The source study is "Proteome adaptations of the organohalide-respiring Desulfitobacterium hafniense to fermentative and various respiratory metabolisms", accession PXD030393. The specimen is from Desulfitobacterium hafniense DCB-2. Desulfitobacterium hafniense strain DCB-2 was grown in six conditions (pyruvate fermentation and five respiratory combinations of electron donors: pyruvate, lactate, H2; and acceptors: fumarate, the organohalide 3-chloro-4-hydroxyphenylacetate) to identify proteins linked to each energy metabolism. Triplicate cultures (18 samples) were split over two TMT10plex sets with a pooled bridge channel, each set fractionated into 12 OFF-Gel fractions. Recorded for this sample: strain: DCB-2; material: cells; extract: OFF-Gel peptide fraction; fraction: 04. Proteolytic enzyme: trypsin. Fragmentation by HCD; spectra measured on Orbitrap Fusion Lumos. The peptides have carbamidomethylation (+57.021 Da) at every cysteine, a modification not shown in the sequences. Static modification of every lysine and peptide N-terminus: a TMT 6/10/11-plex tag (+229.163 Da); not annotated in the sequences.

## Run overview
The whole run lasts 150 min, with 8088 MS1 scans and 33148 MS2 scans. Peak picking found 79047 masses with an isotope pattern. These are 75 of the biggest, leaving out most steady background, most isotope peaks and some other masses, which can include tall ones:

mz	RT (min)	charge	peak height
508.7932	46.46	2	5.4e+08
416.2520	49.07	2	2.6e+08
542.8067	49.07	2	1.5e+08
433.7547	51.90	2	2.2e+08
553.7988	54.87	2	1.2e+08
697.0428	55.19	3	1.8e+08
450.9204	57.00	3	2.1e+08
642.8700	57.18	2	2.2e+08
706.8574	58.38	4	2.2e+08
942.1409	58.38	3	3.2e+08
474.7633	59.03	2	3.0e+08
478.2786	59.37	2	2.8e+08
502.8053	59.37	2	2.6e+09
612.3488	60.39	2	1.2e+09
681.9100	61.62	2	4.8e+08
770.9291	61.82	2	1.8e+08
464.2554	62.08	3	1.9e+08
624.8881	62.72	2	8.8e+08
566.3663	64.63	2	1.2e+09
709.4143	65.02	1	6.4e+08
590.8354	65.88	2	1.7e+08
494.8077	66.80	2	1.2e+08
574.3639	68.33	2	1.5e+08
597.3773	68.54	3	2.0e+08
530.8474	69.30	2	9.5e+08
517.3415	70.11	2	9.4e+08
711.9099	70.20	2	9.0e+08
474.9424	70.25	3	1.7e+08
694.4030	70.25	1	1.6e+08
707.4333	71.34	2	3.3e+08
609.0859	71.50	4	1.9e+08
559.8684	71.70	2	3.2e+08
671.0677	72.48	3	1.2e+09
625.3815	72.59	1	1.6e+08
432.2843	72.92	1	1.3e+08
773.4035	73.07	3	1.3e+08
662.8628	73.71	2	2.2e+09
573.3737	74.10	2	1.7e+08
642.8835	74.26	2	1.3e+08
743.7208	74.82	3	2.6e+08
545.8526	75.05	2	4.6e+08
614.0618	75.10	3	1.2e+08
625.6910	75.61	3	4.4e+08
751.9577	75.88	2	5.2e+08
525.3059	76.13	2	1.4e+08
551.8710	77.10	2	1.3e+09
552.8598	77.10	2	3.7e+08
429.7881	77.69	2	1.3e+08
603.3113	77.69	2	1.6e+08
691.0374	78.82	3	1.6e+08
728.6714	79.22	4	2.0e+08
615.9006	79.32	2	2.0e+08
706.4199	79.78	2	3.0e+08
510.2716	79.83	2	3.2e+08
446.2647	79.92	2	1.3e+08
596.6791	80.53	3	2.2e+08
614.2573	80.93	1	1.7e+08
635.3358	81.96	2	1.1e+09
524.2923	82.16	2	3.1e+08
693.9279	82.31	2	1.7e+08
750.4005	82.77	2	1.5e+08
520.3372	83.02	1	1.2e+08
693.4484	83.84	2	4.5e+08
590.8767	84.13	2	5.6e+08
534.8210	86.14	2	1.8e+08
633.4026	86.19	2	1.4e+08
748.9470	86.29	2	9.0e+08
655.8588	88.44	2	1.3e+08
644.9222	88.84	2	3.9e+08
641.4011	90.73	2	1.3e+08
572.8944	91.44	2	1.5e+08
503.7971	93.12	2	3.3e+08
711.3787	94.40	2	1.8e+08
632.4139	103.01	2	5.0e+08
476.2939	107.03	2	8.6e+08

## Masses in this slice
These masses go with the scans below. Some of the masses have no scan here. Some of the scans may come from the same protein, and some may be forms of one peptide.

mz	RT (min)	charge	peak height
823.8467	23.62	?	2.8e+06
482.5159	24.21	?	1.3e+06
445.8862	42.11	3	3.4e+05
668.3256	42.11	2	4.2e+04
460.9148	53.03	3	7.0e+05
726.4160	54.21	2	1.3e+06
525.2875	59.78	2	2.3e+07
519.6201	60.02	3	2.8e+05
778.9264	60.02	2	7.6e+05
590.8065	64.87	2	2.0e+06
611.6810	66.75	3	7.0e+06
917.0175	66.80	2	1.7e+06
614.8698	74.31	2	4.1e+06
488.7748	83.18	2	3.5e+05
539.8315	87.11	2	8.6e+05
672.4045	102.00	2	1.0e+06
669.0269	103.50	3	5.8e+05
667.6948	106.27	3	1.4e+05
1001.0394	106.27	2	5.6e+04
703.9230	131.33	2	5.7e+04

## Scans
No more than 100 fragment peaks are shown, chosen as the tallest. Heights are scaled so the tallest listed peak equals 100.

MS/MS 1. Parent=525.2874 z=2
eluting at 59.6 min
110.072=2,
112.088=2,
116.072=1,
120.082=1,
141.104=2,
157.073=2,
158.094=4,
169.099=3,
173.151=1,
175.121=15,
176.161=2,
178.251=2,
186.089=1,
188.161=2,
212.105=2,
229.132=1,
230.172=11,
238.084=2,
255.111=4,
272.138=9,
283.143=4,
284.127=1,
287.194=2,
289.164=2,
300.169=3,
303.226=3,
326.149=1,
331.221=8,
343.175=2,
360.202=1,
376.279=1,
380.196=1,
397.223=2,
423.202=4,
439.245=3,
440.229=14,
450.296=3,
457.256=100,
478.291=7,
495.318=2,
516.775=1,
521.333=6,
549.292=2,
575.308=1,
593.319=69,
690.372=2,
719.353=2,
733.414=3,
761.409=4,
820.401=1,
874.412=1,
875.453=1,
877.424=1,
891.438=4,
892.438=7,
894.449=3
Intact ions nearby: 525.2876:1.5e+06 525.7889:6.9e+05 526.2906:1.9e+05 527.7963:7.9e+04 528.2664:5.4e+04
Putative peptide: TFDPANR - very high
Source protein: D-lactate dehydrogenase (Cytochrome) (Dhaf_4382, B8FVI5)
Annotated peaks: 112.088: R-NH3 immonium; 120.082: F immonium; 141.104: PA-CO internal; 158.094: y1-NH3; 169.099: PA internal; 175.121: y1; 186.089: AN internal; 229.132: y4++; 230.172: cleaved tag; 272.138: y2-NH3; 283.143: PAN internal; 284.127: DPA internal; 289.164: y2; 303.226: a1; 331.221: b1; 343.175: y3-NH3; 360.202: y3; 439.245: y4-H2O; 440.229: y4-NH3; 450.296: a2; 457.256: y4; 478.291: b2; 516.775: p-NH3++; 575.308: b3-H2O; 593.319: b3; 690.372: b4; 719.353: y6; 733.414: a5; 761.409: b5; 875.453: b6

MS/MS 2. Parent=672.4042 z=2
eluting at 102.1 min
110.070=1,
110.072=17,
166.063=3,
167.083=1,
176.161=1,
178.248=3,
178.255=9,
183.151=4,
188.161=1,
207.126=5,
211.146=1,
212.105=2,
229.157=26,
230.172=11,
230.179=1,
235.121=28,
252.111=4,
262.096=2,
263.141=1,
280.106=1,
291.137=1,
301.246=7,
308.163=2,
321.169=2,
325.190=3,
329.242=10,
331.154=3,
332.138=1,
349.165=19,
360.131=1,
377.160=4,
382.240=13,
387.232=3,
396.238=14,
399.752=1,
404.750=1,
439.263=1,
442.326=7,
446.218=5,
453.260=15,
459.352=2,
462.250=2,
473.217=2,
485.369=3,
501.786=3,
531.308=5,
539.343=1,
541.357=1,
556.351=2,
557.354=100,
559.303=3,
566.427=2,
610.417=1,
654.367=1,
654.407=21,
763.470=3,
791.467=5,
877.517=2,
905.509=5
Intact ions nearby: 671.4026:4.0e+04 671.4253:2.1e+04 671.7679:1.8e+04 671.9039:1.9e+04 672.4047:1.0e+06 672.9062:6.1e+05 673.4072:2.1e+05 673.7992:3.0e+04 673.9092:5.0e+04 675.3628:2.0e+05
Putative peptide: VLDPHNPLPL - very high
Source protein: Transcriptional regulator, GntR family (Dhaf_0194, B8FZH9)
Annotated peaks: 110.072: H immonium; 207.126: PH-CO internal; 211.146: y2-H2O; 212.105: NP internal; 229.157: y2; 230.172: cleaved tag; 235.121: PH internal; 252.111: HN internal; 301.246: a1; 325.190: NPL internal; 329.242: b1; 349.165: PHN internal; 387.232: b5-H2O++; 396.238: b5++; 442.326: b2; 446.218: PHNP internal; 453.260: b6++; 462.250: HNPL internal; 501.786: b7++; 539.343: b3-H2O; 557.354: b3; 559.303: PHNPL internal; 654.407: b4; 763.470: a5; 791.467: b5; 877.517: a6; 905.509: b6

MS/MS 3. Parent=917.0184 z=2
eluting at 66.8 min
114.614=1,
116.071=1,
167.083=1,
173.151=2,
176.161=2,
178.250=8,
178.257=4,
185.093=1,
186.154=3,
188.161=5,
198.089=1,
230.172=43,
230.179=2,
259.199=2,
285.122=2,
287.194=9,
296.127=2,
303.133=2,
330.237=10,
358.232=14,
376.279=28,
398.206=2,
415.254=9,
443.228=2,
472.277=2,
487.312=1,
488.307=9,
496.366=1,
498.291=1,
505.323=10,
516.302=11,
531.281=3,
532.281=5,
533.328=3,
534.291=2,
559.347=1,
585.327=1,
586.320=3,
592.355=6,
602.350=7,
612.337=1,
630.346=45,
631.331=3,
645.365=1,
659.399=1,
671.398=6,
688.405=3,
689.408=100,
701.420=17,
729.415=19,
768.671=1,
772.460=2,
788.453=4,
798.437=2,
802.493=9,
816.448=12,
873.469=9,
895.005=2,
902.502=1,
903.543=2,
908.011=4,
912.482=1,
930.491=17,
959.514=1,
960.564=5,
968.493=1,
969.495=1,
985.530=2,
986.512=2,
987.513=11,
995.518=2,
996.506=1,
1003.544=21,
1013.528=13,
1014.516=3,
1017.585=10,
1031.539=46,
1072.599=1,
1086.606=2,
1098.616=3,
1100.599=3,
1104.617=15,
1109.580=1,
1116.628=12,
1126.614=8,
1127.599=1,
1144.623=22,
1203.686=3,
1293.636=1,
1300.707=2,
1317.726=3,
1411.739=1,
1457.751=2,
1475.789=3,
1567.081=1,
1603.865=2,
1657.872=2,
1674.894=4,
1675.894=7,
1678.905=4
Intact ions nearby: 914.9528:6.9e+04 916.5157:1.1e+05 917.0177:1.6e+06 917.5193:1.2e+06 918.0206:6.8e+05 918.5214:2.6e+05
Putative peptide: GAGTNVSGGTIPSEK - very high
Source protein: D-lactate dehydrogenase (Cytochrome) (Dhaf_4382, B8FVI5)
Annotated peaks: 167.083: PS-H2O internal; 185.093: PS internal; 230.172: cleaved tag; 259.199: a1; 287.194: b1; 303.133: SGGT internal; 330.237: a2; 358.232: b2; 376.279: y1; 415.254: b3; 472.277: y7-NH3++; 487.312: y2-H2O; 488.307: a4; 498.291: b4-H2O; 505.323: y2; 516.302: b4; 592.355: y3; 602.350: y10++; 612.337: b5-H2O; 630.346: b5; 671.398: y4-H2O; 689.408: y4; 701.420: a6; 729.415: b6; 788.453: a7; 798.437: b7-H2O; 802.493: y5; 816.448: b7; 873.469: b8; 902.502: a9; 903.543: y6; 908.011: p-H2O++; 912.482: b9-H2O; 930.491: b9; 960.564: y7; 1003.544: a10; 1013.528: b10-H2O; 1014.516: b10-NH3; 1017.585: y8; 1031.539: b10; 1086.606: y9-H2O; 1104.617: y9; 1116.628: a11; 1126.614: b11-H2O; 1127.599: b11-NH3; 1144.623: b11; 1203.686: y10; 1300.707: y11-NH3; 1317.726: y11; 1457.751: b14; 1475.789: y13

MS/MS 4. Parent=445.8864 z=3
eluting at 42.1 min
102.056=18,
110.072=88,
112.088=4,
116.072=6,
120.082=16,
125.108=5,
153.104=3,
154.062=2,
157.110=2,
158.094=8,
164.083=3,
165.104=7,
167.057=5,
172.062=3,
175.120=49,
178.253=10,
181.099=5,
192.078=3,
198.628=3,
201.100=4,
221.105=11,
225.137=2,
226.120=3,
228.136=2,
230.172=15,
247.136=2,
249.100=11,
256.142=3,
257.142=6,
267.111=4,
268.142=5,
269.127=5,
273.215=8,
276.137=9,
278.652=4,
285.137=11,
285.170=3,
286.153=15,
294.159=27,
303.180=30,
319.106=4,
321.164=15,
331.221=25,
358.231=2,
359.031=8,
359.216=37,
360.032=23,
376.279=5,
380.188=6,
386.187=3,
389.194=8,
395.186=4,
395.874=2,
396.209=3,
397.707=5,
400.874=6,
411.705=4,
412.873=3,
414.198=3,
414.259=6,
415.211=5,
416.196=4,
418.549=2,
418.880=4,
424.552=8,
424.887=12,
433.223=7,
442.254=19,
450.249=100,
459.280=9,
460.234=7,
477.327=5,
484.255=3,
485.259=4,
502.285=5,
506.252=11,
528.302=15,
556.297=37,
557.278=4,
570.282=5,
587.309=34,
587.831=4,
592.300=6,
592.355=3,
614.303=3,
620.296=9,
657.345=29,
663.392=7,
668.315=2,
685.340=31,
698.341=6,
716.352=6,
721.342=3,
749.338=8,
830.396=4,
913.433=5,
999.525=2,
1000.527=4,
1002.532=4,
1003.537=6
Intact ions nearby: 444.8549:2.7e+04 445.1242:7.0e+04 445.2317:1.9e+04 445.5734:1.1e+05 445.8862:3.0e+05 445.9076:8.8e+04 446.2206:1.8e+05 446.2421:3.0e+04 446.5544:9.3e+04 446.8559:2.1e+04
Putative peptide: EM[Oxidation]NEHFQR - very high
Source protein: t-SNARE coiled-coil homology domain-containing protein (Dhaf_2019, B8FRE1)
Annotated peaks: 102.056: E immonium; 110.072: H immonium; 112.088: R-NH3 immonium; 120.082: F immonium; 157.110: y1-H2O; 158.094: y1-NH3; 175.120: y1; 230.172: cleaved tag; 249.100: EH-H2O internal; 257.142: HF-CO internal; 267.111: EH internal; 276.137: FQ internal; 285.137: HF internal; 285.170: y2-H2O; 286.153: y2-NH3; 294.159: y4++; 303.180: y2; 331.221: a1; 359.216: b1; 424.552: p-CH4SO+++; 424.887: p-CH4SO+++ 13C; 433.223: y3-NH3; 442.254: b2-CH4SO; 450.249: y3; 506.252: b2; 556.297: b3-CH4SO; 570.282: y4-NH3; 587.309: y4; 592.300: a3; 620.296: b3; 685.340: b4-CH4SO; 698.341: y5-H2O; 716.352: y5; 721.342: a4; 749.338: b4; 830.396: y6; 913.433: y7-CH4SO

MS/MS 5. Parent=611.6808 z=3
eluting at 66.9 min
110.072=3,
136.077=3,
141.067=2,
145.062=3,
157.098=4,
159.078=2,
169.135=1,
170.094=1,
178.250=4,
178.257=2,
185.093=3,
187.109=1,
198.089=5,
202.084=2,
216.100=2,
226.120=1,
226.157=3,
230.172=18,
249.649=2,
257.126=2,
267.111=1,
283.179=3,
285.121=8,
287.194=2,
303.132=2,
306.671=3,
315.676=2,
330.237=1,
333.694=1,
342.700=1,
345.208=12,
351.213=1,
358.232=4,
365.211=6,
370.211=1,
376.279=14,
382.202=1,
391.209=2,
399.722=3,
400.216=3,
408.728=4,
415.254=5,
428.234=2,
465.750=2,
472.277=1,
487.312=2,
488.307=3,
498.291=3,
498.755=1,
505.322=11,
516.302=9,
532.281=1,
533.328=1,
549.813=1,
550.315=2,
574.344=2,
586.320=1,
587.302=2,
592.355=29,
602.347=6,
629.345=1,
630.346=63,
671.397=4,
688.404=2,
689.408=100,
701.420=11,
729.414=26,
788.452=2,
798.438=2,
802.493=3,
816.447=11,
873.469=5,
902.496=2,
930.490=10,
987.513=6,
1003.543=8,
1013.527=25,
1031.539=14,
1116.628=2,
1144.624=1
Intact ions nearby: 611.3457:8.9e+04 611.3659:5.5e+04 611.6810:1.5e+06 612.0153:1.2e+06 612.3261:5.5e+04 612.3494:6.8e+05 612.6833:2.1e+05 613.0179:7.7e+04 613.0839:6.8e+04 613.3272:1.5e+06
The same neutral mass as scan 3, at another charge and at about the same time. The peaks in common include that scan's b10, b11, y1, y2, y3, y4, y5 and y10++.
Putative peptide: GAGTNVSGGTIPSEK - very high
Source protein: D-lactate dehydrogenase (Cytochrome) (Dhaf_4382, B8FVI5)
Annotated peaks: 141.067: GT-H2O internal; 145.062: SG internal; 157.098: PS-CO internal; 159.078: GT internal; 185.093: PS internal; 187.109: VS internal; 198.089: TN-H2O internal; 202.084: SGG internal; 216.100: TN internal; 230.172: cleaved tag; 287.194: b1; 303.132: SGGT internal; 330.237: a2; 345.208: y4++; 358.232: b2; 376.279: y1; 415.254: b3; 472.277: y7-NH3++; 487.312: y2-H2O; 488.307: a4; 498.291: b4-H2O; 505.322: y2; 516.302: b4; 574.344: y3-H2O; 592.355: y3; 602.347: y10++; 630.346: b5; 671.397: y4-H2O; 689.408: y4; 701.420: a6; 729.414: b6; 788.452: a7; 798.438: b7-H2O; 802.493: y5; 816.447: b7; 873.469: b8; 902.496: a9; 930.490: b9; 1003.543: a10; 1013.527: b10-H2O; 1031.539: b10; 1116.628: a11; 1144.624: b11

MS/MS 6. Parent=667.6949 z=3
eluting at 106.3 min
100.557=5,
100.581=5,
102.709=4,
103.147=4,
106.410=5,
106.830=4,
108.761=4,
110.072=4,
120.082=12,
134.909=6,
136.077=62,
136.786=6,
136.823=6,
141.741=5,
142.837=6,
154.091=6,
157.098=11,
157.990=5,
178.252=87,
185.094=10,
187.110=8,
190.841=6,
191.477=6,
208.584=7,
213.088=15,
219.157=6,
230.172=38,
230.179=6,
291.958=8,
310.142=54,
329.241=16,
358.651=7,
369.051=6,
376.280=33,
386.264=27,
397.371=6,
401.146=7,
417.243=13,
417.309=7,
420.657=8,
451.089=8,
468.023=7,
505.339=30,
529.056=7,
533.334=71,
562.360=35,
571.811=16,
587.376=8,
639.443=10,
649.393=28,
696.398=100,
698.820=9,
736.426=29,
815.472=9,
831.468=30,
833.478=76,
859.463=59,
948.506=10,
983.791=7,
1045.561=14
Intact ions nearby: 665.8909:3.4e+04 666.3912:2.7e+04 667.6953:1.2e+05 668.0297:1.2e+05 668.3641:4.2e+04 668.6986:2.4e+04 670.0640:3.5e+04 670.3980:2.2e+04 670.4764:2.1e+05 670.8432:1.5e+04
Putative peptide: VGFYYPPDPSSWK - very high
Source protein: D-lactate dehydrogenase (Cytochrome) (Dhaf_4382, B8FVI5)
Annotated peaks: 120.082: F immonium; 136.077: Y immonium; 157.098: PS-CO internal; 185.094: PS internal; 213.088: PD internal; 230.172: cleaved tag; 310.142: PPD internal; 329.241: b1; 376.280: y1; 386.264: b2; 417.243: y5++; 505.339: a3; 533.334: b3; 562.360: y2; 571.811: y8++; 649.393: y3; 696.398: b4; 736.426: y4; 815.472: y5-H2O; 831.468: a5; 833.478: y5; 859.463: b5; 948.506: y6; 1045.561: y7

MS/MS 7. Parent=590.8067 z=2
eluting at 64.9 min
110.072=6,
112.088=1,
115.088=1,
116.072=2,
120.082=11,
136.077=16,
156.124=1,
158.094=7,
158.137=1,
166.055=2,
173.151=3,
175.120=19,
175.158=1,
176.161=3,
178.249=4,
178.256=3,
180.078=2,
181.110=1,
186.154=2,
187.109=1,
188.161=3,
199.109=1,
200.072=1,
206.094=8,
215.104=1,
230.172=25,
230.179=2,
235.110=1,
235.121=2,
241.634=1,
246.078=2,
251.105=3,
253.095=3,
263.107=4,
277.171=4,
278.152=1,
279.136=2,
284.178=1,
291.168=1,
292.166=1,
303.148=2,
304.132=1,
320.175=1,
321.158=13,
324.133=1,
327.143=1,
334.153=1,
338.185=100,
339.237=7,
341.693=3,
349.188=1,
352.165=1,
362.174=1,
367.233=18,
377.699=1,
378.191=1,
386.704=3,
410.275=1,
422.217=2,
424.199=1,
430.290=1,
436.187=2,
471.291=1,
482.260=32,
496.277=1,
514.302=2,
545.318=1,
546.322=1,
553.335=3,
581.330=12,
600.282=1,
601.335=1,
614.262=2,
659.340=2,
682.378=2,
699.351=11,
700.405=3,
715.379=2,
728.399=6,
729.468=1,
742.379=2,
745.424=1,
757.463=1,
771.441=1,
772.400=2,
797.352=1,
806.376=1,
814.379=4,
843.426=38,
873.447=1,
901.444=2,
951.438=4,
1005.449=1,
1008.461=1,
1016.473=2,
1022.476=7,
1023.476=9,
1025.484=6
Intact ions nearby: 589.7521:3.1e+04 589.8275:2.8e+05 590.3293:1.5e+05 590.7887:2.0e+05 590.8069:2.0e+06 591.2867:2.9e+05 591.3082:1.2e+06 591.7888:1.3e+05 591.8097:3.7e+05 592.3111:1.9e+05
Putative peptide: HDVFDYR - very high
Source protein: DUF5412 domain-containing protein (Dhaf_2395, B8FTJ0)
Annotated peaks: 110.072: H immonium; 112.088: R-NH3 immonium; 120.082: F immonium; 136.077: Y immonium; 158.094: y1-NH3; 175.120: y1; 187.109: DV-CO internal; 215.104: DV internal; 230.172: cleaved tag; 235.110: FD-CO internal; 263.107: FD internal; 320.175: y2-H2O; 321.158: y2-NH3; 338.185: y2; 339.237: a1; 362.174: DVF internal; 367.233: b1; 422.217: b5++; 436.187: y3-NH3; 482.260: b2; 553.335: a3; 581.330: b3; 600.282: y4; 699.351: y5; 700.405: a4; 728.399: b4; 797.352: y6-NH3; 814.379: y6; 843.426: b5

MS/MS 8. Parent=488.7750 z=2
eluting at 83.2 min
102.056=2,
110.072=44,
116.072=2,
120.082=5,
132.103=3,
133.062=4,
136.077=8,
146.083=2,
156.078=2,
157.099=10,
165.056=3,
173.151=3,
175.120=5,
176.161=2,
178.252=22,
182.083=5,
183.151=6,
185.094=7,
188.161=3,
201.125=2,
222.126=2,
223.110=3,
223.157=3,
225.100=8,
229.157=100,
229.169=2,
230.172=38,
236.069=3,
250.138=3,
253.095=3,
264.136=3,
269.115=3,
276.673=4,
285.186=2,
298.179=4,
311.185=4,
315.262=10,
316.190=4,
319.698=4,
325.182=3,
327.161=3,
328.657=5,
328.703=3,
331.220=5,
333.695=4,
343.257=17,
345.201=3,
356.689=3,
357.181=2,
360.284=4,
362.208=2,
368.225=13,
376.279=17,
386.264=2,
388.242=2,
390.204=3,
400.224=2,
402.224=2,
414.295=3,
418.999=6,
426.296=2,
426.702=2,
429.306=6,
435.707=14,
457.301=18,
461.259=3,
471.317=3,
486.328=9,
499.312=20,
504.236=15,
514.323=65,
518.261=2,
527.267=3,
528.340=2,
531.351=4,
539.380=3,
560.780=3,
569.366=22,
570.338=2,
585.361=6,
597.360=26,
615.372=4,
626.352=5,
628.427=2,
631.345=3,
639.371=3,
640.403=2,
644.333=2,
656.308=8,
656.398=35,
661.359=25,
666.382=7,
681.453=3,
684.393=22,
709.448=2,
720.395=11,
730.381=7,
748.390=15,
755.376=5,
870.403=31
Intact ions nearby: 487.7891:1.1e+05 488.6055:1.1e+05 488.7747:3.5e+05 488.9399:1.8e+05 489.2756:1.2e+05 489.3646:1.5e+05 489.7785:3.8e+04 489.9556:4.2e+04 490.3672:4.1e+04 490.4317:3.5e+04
Putative peptide: LNGM[Oxidation]SPL - very high
Source protein: Protein-glutamate methylesterase/protein-glutamine glutaminase (cheB, Q24T61)
Annotated peaks: 132.103: y1; 229.157: y2; 230.172: cleaved tag; 298.179: y3-H2O; 315.262: a1; 316.190: y3; 343.257: b1; 429.306: a2; 457.301: b2; 486.328: a3; 514.323: b3; 597.360: b4-CH4SO; 644.333: b4-NH3; 661.359: b4; 684.393: b5-CH4SO; 720.395: a5; 730.381: b5-H2O; 748.390: b5

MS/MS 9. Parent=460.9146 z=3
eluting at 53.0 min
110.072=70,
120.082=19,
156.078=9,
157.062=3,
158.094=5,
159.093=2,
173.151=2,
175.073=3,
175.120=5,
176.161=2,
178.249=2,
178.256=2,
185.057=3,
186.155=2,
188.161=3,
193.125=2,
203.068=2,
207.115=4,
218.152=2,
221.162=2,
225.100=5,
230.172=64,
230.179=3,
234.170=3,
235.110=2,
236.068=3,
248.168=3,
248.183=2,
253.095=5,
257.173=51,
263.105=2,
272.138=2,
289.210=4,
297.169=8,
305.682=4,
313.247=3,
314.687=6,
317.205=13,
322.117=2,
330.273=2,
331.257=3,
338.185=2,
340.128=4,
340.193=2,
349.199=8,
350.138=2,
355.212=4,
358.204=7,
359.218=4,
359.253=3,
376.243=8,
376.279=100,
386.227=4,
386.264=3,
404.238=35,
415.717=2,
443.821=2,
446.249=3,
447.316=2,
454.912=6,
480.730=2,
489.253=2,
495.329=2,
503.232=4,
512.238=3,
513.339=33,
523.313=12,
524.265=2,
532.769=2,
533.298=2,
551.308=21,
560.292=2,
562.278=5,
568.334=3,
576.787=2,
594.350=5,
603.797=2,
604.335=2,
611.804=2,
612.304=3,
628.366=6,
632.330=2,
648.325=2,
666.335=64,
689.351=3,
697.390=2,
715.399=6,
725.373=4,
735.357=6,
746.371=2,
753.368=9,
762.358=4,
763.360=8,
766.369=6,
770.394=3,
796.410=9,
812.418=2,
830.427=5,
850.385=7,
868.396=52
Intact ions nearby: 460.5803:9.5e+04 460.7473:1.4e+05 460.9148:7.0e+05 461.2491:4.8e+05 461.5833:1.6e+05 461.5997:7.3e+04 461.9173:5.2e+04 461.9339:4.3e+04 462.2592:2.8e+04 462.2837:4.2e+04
Putative peptide: SSFDSDHK - very high
Source protein: Transcriptional regulator, GntR family (Dhaf_0194, B8FZH9)
Annotated peaks: 110.072: H immonium; 120.082: F immonium; 175.073: DS-CO internal; 185.057: DS-H2O internal; 203.068: DS internal; 207.115: SF-CO internal; 225.100: DH-CO internal; 230.172: cleaved tag; 235.110: SF internal; 253.095: DH internal; 257.173: y2++; 263.105: FD internal; 289.210: a1; 305.682: y3-H2O++; 314.687: y3++; 317.205: b1; 322.117: SDH-H2O internal; 340.128: SDH internal; 349.199: y4-H2O++; 350.138: SFD internal; 358.204: y4++; 359.253: y1-NH3; 376.243: a2; 376.279: y1; 386.227: b2-H2O; 404.238: b2; 415.717: y5++; 454.912: p-H2O+++; 489.253: y6++; 495.329: y2-H2O; 503.232: b7++; 513.339: y2; 523.313: a3; 532.769: y7++; 533.298: b3-H2O; 551.308: b3; 628.366: y3; 648.325: b4-H2O; 666.335: b4; 697.390: y4-H2O; 715.399: y4; 725.373: a5; 735.357: b5-H2O; 753.368: b5; 812.418: y5-H2O; 830.427: y5; 850.385: b6-H2O; 868.396: b6

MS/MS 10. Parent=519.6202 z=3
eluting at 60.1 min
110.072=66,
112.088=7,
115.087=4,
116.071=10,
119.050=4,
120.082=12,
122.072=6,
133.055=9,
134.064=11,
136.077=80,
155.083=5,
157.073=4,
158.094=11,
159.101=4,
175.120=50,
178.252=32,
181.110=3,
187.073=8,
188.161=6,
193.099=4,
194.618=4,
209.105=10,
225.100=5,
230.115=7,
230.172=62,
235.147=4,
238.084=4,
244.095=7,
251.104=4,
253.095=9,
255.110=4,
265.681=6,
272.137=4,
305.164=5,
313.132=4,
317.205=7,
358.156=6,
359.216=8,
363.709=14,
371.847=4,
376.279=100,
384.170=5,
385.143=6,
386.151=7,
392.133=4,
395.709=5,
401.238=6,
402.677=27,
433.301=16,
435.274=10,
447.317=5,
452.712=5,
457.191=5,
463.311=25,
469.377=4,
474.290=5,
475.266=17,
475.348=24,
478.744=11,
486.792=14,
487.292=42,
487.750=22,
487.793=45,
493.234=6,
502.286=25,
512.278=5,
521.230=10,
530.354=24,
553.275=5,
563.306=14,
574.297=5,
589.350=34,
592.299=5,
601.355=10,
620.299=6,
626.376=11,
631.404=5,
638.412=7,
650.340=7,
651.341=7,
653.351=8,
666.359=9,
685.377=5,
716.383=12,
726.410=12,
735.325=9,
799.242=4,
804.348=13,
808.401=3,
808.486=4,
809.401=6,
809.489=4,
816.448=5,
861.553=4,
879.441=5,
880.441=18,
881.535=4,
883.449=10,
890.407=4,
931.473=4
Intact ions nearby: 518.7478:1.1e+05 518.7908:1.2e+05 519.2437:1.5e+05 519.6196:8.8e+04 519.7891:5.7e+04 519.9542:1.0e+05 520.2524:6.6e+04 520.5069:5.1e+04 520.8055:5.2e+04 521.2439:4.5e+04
Putative peptide: GNTVDTNYSK - very high
Source protein: Flagellar hook capping protein (Dhaf_4125, B8FTP2)
Annotated peaks: 136.077: Y immonium; 230.172: cleaved tag; 376.279: y1; 401.238: b2; 463.311: y2; 474.290: a3; 502.286: b3; 601.355: b4; 626.376: y3; 716.383: b5; 931.473: b7

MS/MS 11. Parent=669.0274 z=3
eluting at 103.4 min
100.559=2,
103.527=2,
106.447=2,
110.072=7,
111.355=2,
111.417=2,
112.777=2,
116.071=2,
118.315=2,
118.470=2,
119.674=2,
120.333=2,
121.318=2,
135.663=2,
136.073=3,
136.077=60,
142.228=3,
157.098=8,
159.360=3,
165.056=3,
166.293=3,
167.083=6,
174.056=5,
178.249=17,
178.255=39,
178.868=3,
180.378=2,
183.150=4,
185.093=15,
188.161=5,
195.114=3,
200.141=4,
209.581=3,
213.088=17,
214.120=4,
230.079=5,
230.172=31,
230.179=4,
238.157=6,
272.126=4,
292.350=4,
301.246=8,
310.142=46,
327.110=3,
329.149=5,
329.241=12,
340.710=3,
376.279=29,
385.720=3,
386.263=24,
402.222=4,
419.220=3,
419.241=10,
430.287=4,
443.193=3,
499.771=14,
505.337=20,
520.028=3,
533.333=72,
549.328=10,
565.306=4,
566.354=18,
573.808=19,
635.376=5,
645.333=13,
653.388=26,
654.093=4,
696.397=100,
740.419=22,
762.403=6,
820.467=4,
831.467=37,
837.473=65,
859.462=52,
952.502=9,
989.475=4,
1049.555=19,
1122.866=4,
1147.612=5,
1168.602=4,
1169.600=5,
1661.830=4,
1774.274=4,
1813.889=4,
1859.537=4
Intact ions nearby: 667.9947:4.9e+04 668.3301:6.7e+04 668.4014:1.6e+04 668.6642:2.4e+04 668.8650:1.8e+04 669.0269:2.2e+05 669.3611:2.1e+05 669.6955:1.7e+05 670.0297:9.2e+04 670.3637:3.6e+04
Against scan 6, this peptide measures about 4.00 Da heavier. The peaks in common include that scan's b1, b2, b3, b4, b5 and y1. Moved by the same mass, divided by the ion's charge: scan 6's y2 to 566.354, y3 to 653.388, y4 to 740.419, y5 to 837.473, y5++ to 419.241.
Putative peptide: VGFYYPPDPSSW[Trp->Kynurenin]K - high
Source protein: D-lactate dehydrogenase (Cytochrome) (Dhaf_4382, B8FVI5)
Annotated peaks: 136.077: Y immonium; 157.098: PS-CO internal; 167.083: PS-H2O internal; 185.093: PS internal; 195.114: PP internal; 213.088: PD internal; 230.172: cleaved tag; 272.126: PSS internal; 301.246: a1; 310.142: PPD internal; 329.241: b1; 376.279: y1; 386.263: b2; 419.241: y5++; 505.337: a3; 533.333: b3; 549.328: y2-NH3; 566.354: y2; 573.808: y8++; 635.376: y3-H2O; 653.388: y3; 696.397: b4; 740.419: y4; 831.467: a5; 837.473: y5; 859.462: b5; 952.502: y6; 1049.555: y7; 1168.602: b8; 1169.600: b8 13C

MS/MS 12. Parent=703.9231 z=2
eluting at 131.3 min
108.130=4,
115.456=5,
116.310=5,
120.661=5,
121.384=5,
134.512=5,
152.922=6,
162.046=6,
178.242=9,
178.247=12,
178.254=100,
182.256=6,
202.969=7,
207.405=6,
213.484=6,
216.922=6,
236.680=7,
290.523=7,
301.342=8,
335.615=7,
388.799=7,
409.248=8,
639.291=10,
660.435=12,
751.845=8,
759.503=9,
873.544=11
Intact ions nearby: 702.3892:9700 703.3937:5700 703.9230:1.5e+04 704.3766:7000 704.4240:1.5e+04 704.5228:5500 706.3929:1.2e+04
Putative peptide: none found

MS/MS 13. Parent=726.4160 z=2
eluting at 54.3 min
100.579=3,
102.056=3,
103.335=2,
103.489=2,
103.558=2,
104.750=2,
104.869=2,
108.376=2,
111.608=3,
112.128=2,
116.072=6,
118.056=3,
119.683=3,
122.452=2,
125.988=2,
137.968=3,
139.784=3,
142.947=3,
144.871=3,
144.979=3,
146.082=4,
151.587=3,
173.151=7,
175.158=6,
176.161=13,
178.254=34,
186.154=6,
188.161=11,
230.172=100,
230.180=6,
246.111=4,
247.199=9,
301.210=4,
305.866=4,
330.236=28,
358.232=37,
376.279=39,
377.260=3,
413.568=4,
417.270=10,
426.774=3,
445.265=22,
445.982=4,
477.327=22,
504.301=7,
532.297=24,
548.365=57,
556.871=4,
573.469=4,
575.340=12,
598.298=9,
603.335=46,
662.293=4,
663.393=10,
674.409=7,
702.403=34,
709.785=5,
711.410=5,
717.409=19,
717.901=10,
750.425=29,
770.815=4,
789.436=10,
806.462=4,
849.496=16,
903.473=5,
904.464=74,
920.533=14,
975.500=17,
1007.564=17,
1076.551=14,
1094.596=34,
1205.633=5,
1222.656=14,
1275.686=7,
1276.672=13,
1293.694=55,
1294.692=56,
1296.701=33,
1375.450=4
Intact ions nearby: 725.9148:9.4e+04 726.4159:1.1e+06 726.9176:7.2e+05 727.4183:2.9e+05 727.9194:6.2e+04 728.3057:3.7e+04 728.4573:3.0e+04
Putative peptide: QSSAVSDATK - very high
Source protein: Flagellar hook capping protein (Dhaf_4125, B8FTP2)
Annotated peaks: 230.172: cleaved tag; 246.111: SSA internal; 330.236: a1; 358.232: b1; 376.279: y1; 417.270: a2; 445.265: b2; 477.327: y2; 504.301: a3; 532.297: b3; 548.365: y3; 575.340: a4; 603.335: b4; 663.393: y4; 674.409: a5; 702.403: b5; 717.409: p-H2O++; 717.901: p-NH3++; 750.425: y5; 789.436: b6; 849.496: y6; 904.464: b7; 920.533: y7; 975.500: b8; 1007.564: y8; 1076.551: b9; 1094.596: y9

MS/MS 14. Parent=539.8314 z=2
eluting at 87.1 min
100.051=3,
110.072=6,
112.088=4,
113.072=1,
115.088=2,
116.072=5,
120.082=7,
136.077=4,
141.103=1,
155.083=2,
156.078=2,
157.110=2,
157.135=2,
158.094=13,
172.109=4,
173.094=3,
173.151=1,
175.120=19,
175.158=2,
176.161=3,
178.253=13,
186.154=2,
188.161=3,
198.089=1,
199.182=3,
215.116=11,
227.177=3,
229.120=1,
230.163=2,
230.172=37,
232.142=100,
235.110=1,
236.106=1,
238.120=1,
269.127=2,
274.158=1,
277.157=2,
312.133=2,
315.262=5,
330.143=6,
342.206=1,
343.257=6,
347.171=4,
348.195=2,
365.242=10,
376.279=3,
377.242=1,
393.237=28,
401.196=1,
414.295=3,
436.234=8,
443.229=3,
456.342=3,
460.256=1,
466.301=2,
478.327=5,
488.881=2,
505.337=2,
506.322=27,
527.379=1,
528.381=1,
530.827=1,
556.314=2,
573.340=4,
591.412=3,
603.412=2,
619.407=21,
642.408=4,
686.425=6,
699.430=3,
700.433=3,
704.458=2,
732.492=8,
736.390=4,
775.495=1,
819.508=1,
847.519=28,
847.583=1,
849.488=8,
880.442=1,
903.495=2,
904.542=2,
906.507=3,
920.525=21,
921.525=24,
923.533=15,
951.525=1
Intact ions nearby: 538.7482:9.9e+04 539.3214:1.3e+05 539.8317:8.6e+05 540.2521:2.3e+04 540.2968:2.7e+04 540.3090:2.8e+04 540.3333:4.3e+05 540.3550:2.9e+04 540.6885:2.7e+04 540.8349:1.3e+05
Putative peptide: LIFTAER - moderate
Source protein: Enoyl-CoA hydratase/isomerase (Dhaf_4537, B8FWP0), if the peptide is right
Annotated peaks: 112.088: R-NH3 immonium; 120.082: F immonium; 157.110: y1-H2O; 158.094: y1-NH3; 175.120: y1; 230.172: cleaved tag; 315.262: a1; 343.257: b1; 456.342: b2; 530.827: p-H2O++; 603.412: b3; 704.458: b4; 775.495: b5; 904.542: b6

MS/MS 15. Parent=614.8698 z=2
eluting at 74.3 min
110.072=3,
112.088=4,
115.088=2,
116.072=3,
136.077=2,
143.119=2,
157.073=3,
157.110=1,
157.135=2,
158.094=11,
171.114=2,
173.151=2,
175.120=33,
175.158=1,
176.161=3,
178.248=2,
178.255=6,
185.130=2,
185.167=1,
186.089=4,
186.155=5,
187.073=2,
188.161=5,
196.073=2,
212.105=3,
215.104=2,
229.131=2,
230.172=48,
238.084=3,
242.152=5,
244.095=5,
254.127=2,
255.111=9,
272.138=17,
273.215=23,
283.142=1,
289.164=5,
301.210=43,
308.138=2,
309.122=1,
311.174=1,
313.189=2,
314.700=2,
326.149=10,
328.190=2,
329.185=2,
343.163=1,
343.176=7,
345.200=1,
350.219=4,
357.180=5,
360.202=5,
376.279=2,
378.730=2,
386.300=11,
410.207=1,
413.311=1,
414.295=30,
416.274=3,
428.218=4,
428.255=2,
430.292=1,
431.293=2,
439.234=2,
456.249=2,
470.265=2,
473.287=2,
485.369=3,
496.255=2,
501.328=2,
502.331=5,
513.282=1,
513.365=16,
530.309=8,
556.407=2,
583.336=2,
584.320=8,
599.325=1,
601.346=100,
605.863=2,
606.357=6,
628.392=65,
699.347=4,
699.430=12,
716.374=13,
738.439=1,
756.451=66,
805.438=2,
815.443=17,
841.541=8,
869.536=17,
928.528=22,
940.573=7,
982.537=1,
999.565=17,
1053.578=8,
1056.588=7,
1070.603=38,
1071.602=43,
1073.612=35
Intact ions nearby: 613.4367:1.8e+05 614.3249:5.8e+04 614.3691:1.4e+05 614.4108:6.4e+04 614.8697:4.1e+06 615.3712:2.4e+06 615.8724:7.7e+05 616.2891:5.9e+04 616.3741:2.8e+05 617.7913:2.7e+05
Putative peptide: AIVDAGLANR - very high
Source protein: Protein-glutamate methylesterase/protein-glutamine glutaminase (cheB, Q24T61)
Annotated peaks: 112.088: R-NH3 immonium; 143.119: GL-CO internal; 157.110: y1-H2O; 157.135: LA-CO internal; 158.094: y1-NH3; 171.114: GL internal; 175.120: y1; 185.130: LA internal; 186.089: AN internal; 187.073: DA internal; 215.104: VD internal; 230.172: cleaved tag; 242.152: AGL internal; 244.095: DAG internal; 272.138: y2-NH3; 273.215: a1; 289.164: y2; 301.210: b1; 313.189: AGLA internal; 328.190: IVD internal; 343.163: VDAG internal; 343.176: y3-NH3; 357.180: DAGL internal; 360.202: y3; 386.300: a2; 414.295: b2; 473.287: y4; 485.369: a3; 513.282: y5-NH3; 513.365: b3; 530.309: y5; 584.320: y6-NH3; 601.346: y6; 605.863: p-H2O++; 606.357: p-NH3++; 628.392: b4; 699.347: y7-NH3; 699.430: b5; 716.374: y7; 738.439: b6-H2O; 756.451: b6; 815.443: y8; 841.541: a7; 869.536: b7; 928.528: y9; 940.573: b8

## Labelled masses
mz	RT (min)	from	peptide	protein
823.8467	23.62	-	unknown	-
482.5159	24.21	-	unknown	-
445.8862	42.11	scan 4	EM[Oxidation]NEHFQR	t-SNARE coiled-coil homology domain-containing protein (B8FRE1)
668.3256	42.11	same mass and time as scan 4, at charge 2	EM[Oxidation]NEHFQR	t-SNARE coiled-coil homology domain-containing protein (B8FRE1)
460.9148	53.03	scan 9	SSFDSDHK	Transcriptional regulator, GntR family (B8FZH9)
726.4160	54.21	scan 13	QSSAVSDATK	Flagellar hook capping protein (B8FTP2)
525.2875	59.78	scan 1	TFDPANR	D-lactate dehydrogenase (Cytochrome) (B8FVI5)
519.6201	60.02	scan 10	GNTVDTNYSK	Flagellar hook capping protein (B8FTP2)
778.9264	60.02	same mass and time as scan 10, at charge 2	GNTVDTNYSK	Flagellar hook capping protein (B8FTP2)
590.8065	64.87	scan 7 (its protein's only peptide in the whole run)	HDVFDYR	DUF5412 domain-containing protein (B8FTJ0) (rests on one peptide)
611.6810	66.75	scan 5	GAGTNVSGGTIPSEK	D-lactate dehydrogenase (Cytochrome) (B8FVI5)
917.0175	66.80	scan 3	GAGTNVSGGTIPSEK	D-lactate dehydrogenase (Cytochrome) (B8FVI5)
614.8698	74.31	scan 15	AIVDAGLANR	cheB
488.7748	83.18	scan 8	LNGM[Oxidation]SPL	cheB
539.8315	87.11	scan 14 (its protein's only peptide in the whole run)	LIFTAER (uncertain)	Enoyl-CoA hydratase/isomerase (B8FWP0), if the peptide is right (rests on one peptide)
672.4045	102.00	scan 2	VLDPHNPLPL	Transcriptional regulator, GntR family (B8FZH9)
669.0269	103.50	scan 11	VGFYYPPDPSSW[Trp->Kynurenin]K	D-lactate dehydrogenase (Cytochrome) (B8FVI5)
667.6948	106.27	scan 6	VGFYYPPDPSSWK	D-lactate dehydrogenase (Cytochrome) (B8FVI5)
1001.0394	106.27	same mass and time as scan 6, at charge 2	VGFYYPPDPSSWK	D-lactate dehydrogenase (Cytochrome) (B8FVI5)
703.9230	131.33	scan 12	unknown	-

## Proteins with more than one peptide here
- Scans 1, 3, 5, 6 and 11: 3 peptides of D-lactate dehydrogenase (Cytochrome) (Dhaf_4382, B8FVI5). These scans cover residues 70-84, 124-136 and 444-450 of its 459 residues.
- Scans 2 and 9: 2 peptides of Transcriptional regulator, GntR family (Dhaf_0194, B8FZH9). These scans cover residues 2-11 and 208-215 of its 238 residues.
- Scans 8 and 15: 2 peptides of Protein-glutamate methylesterase/protein-glutamine glutaminase (cheB, Q24T61). These scans cover residues 250-256 and 365-374 of its 392 residues.
- Scans 10 and 13: 2 peptides of Flagellar hook capping protein (Dhaf_4125, B8FTP2). These scans cover residues 2-11 and 20-29 of its 184 residues.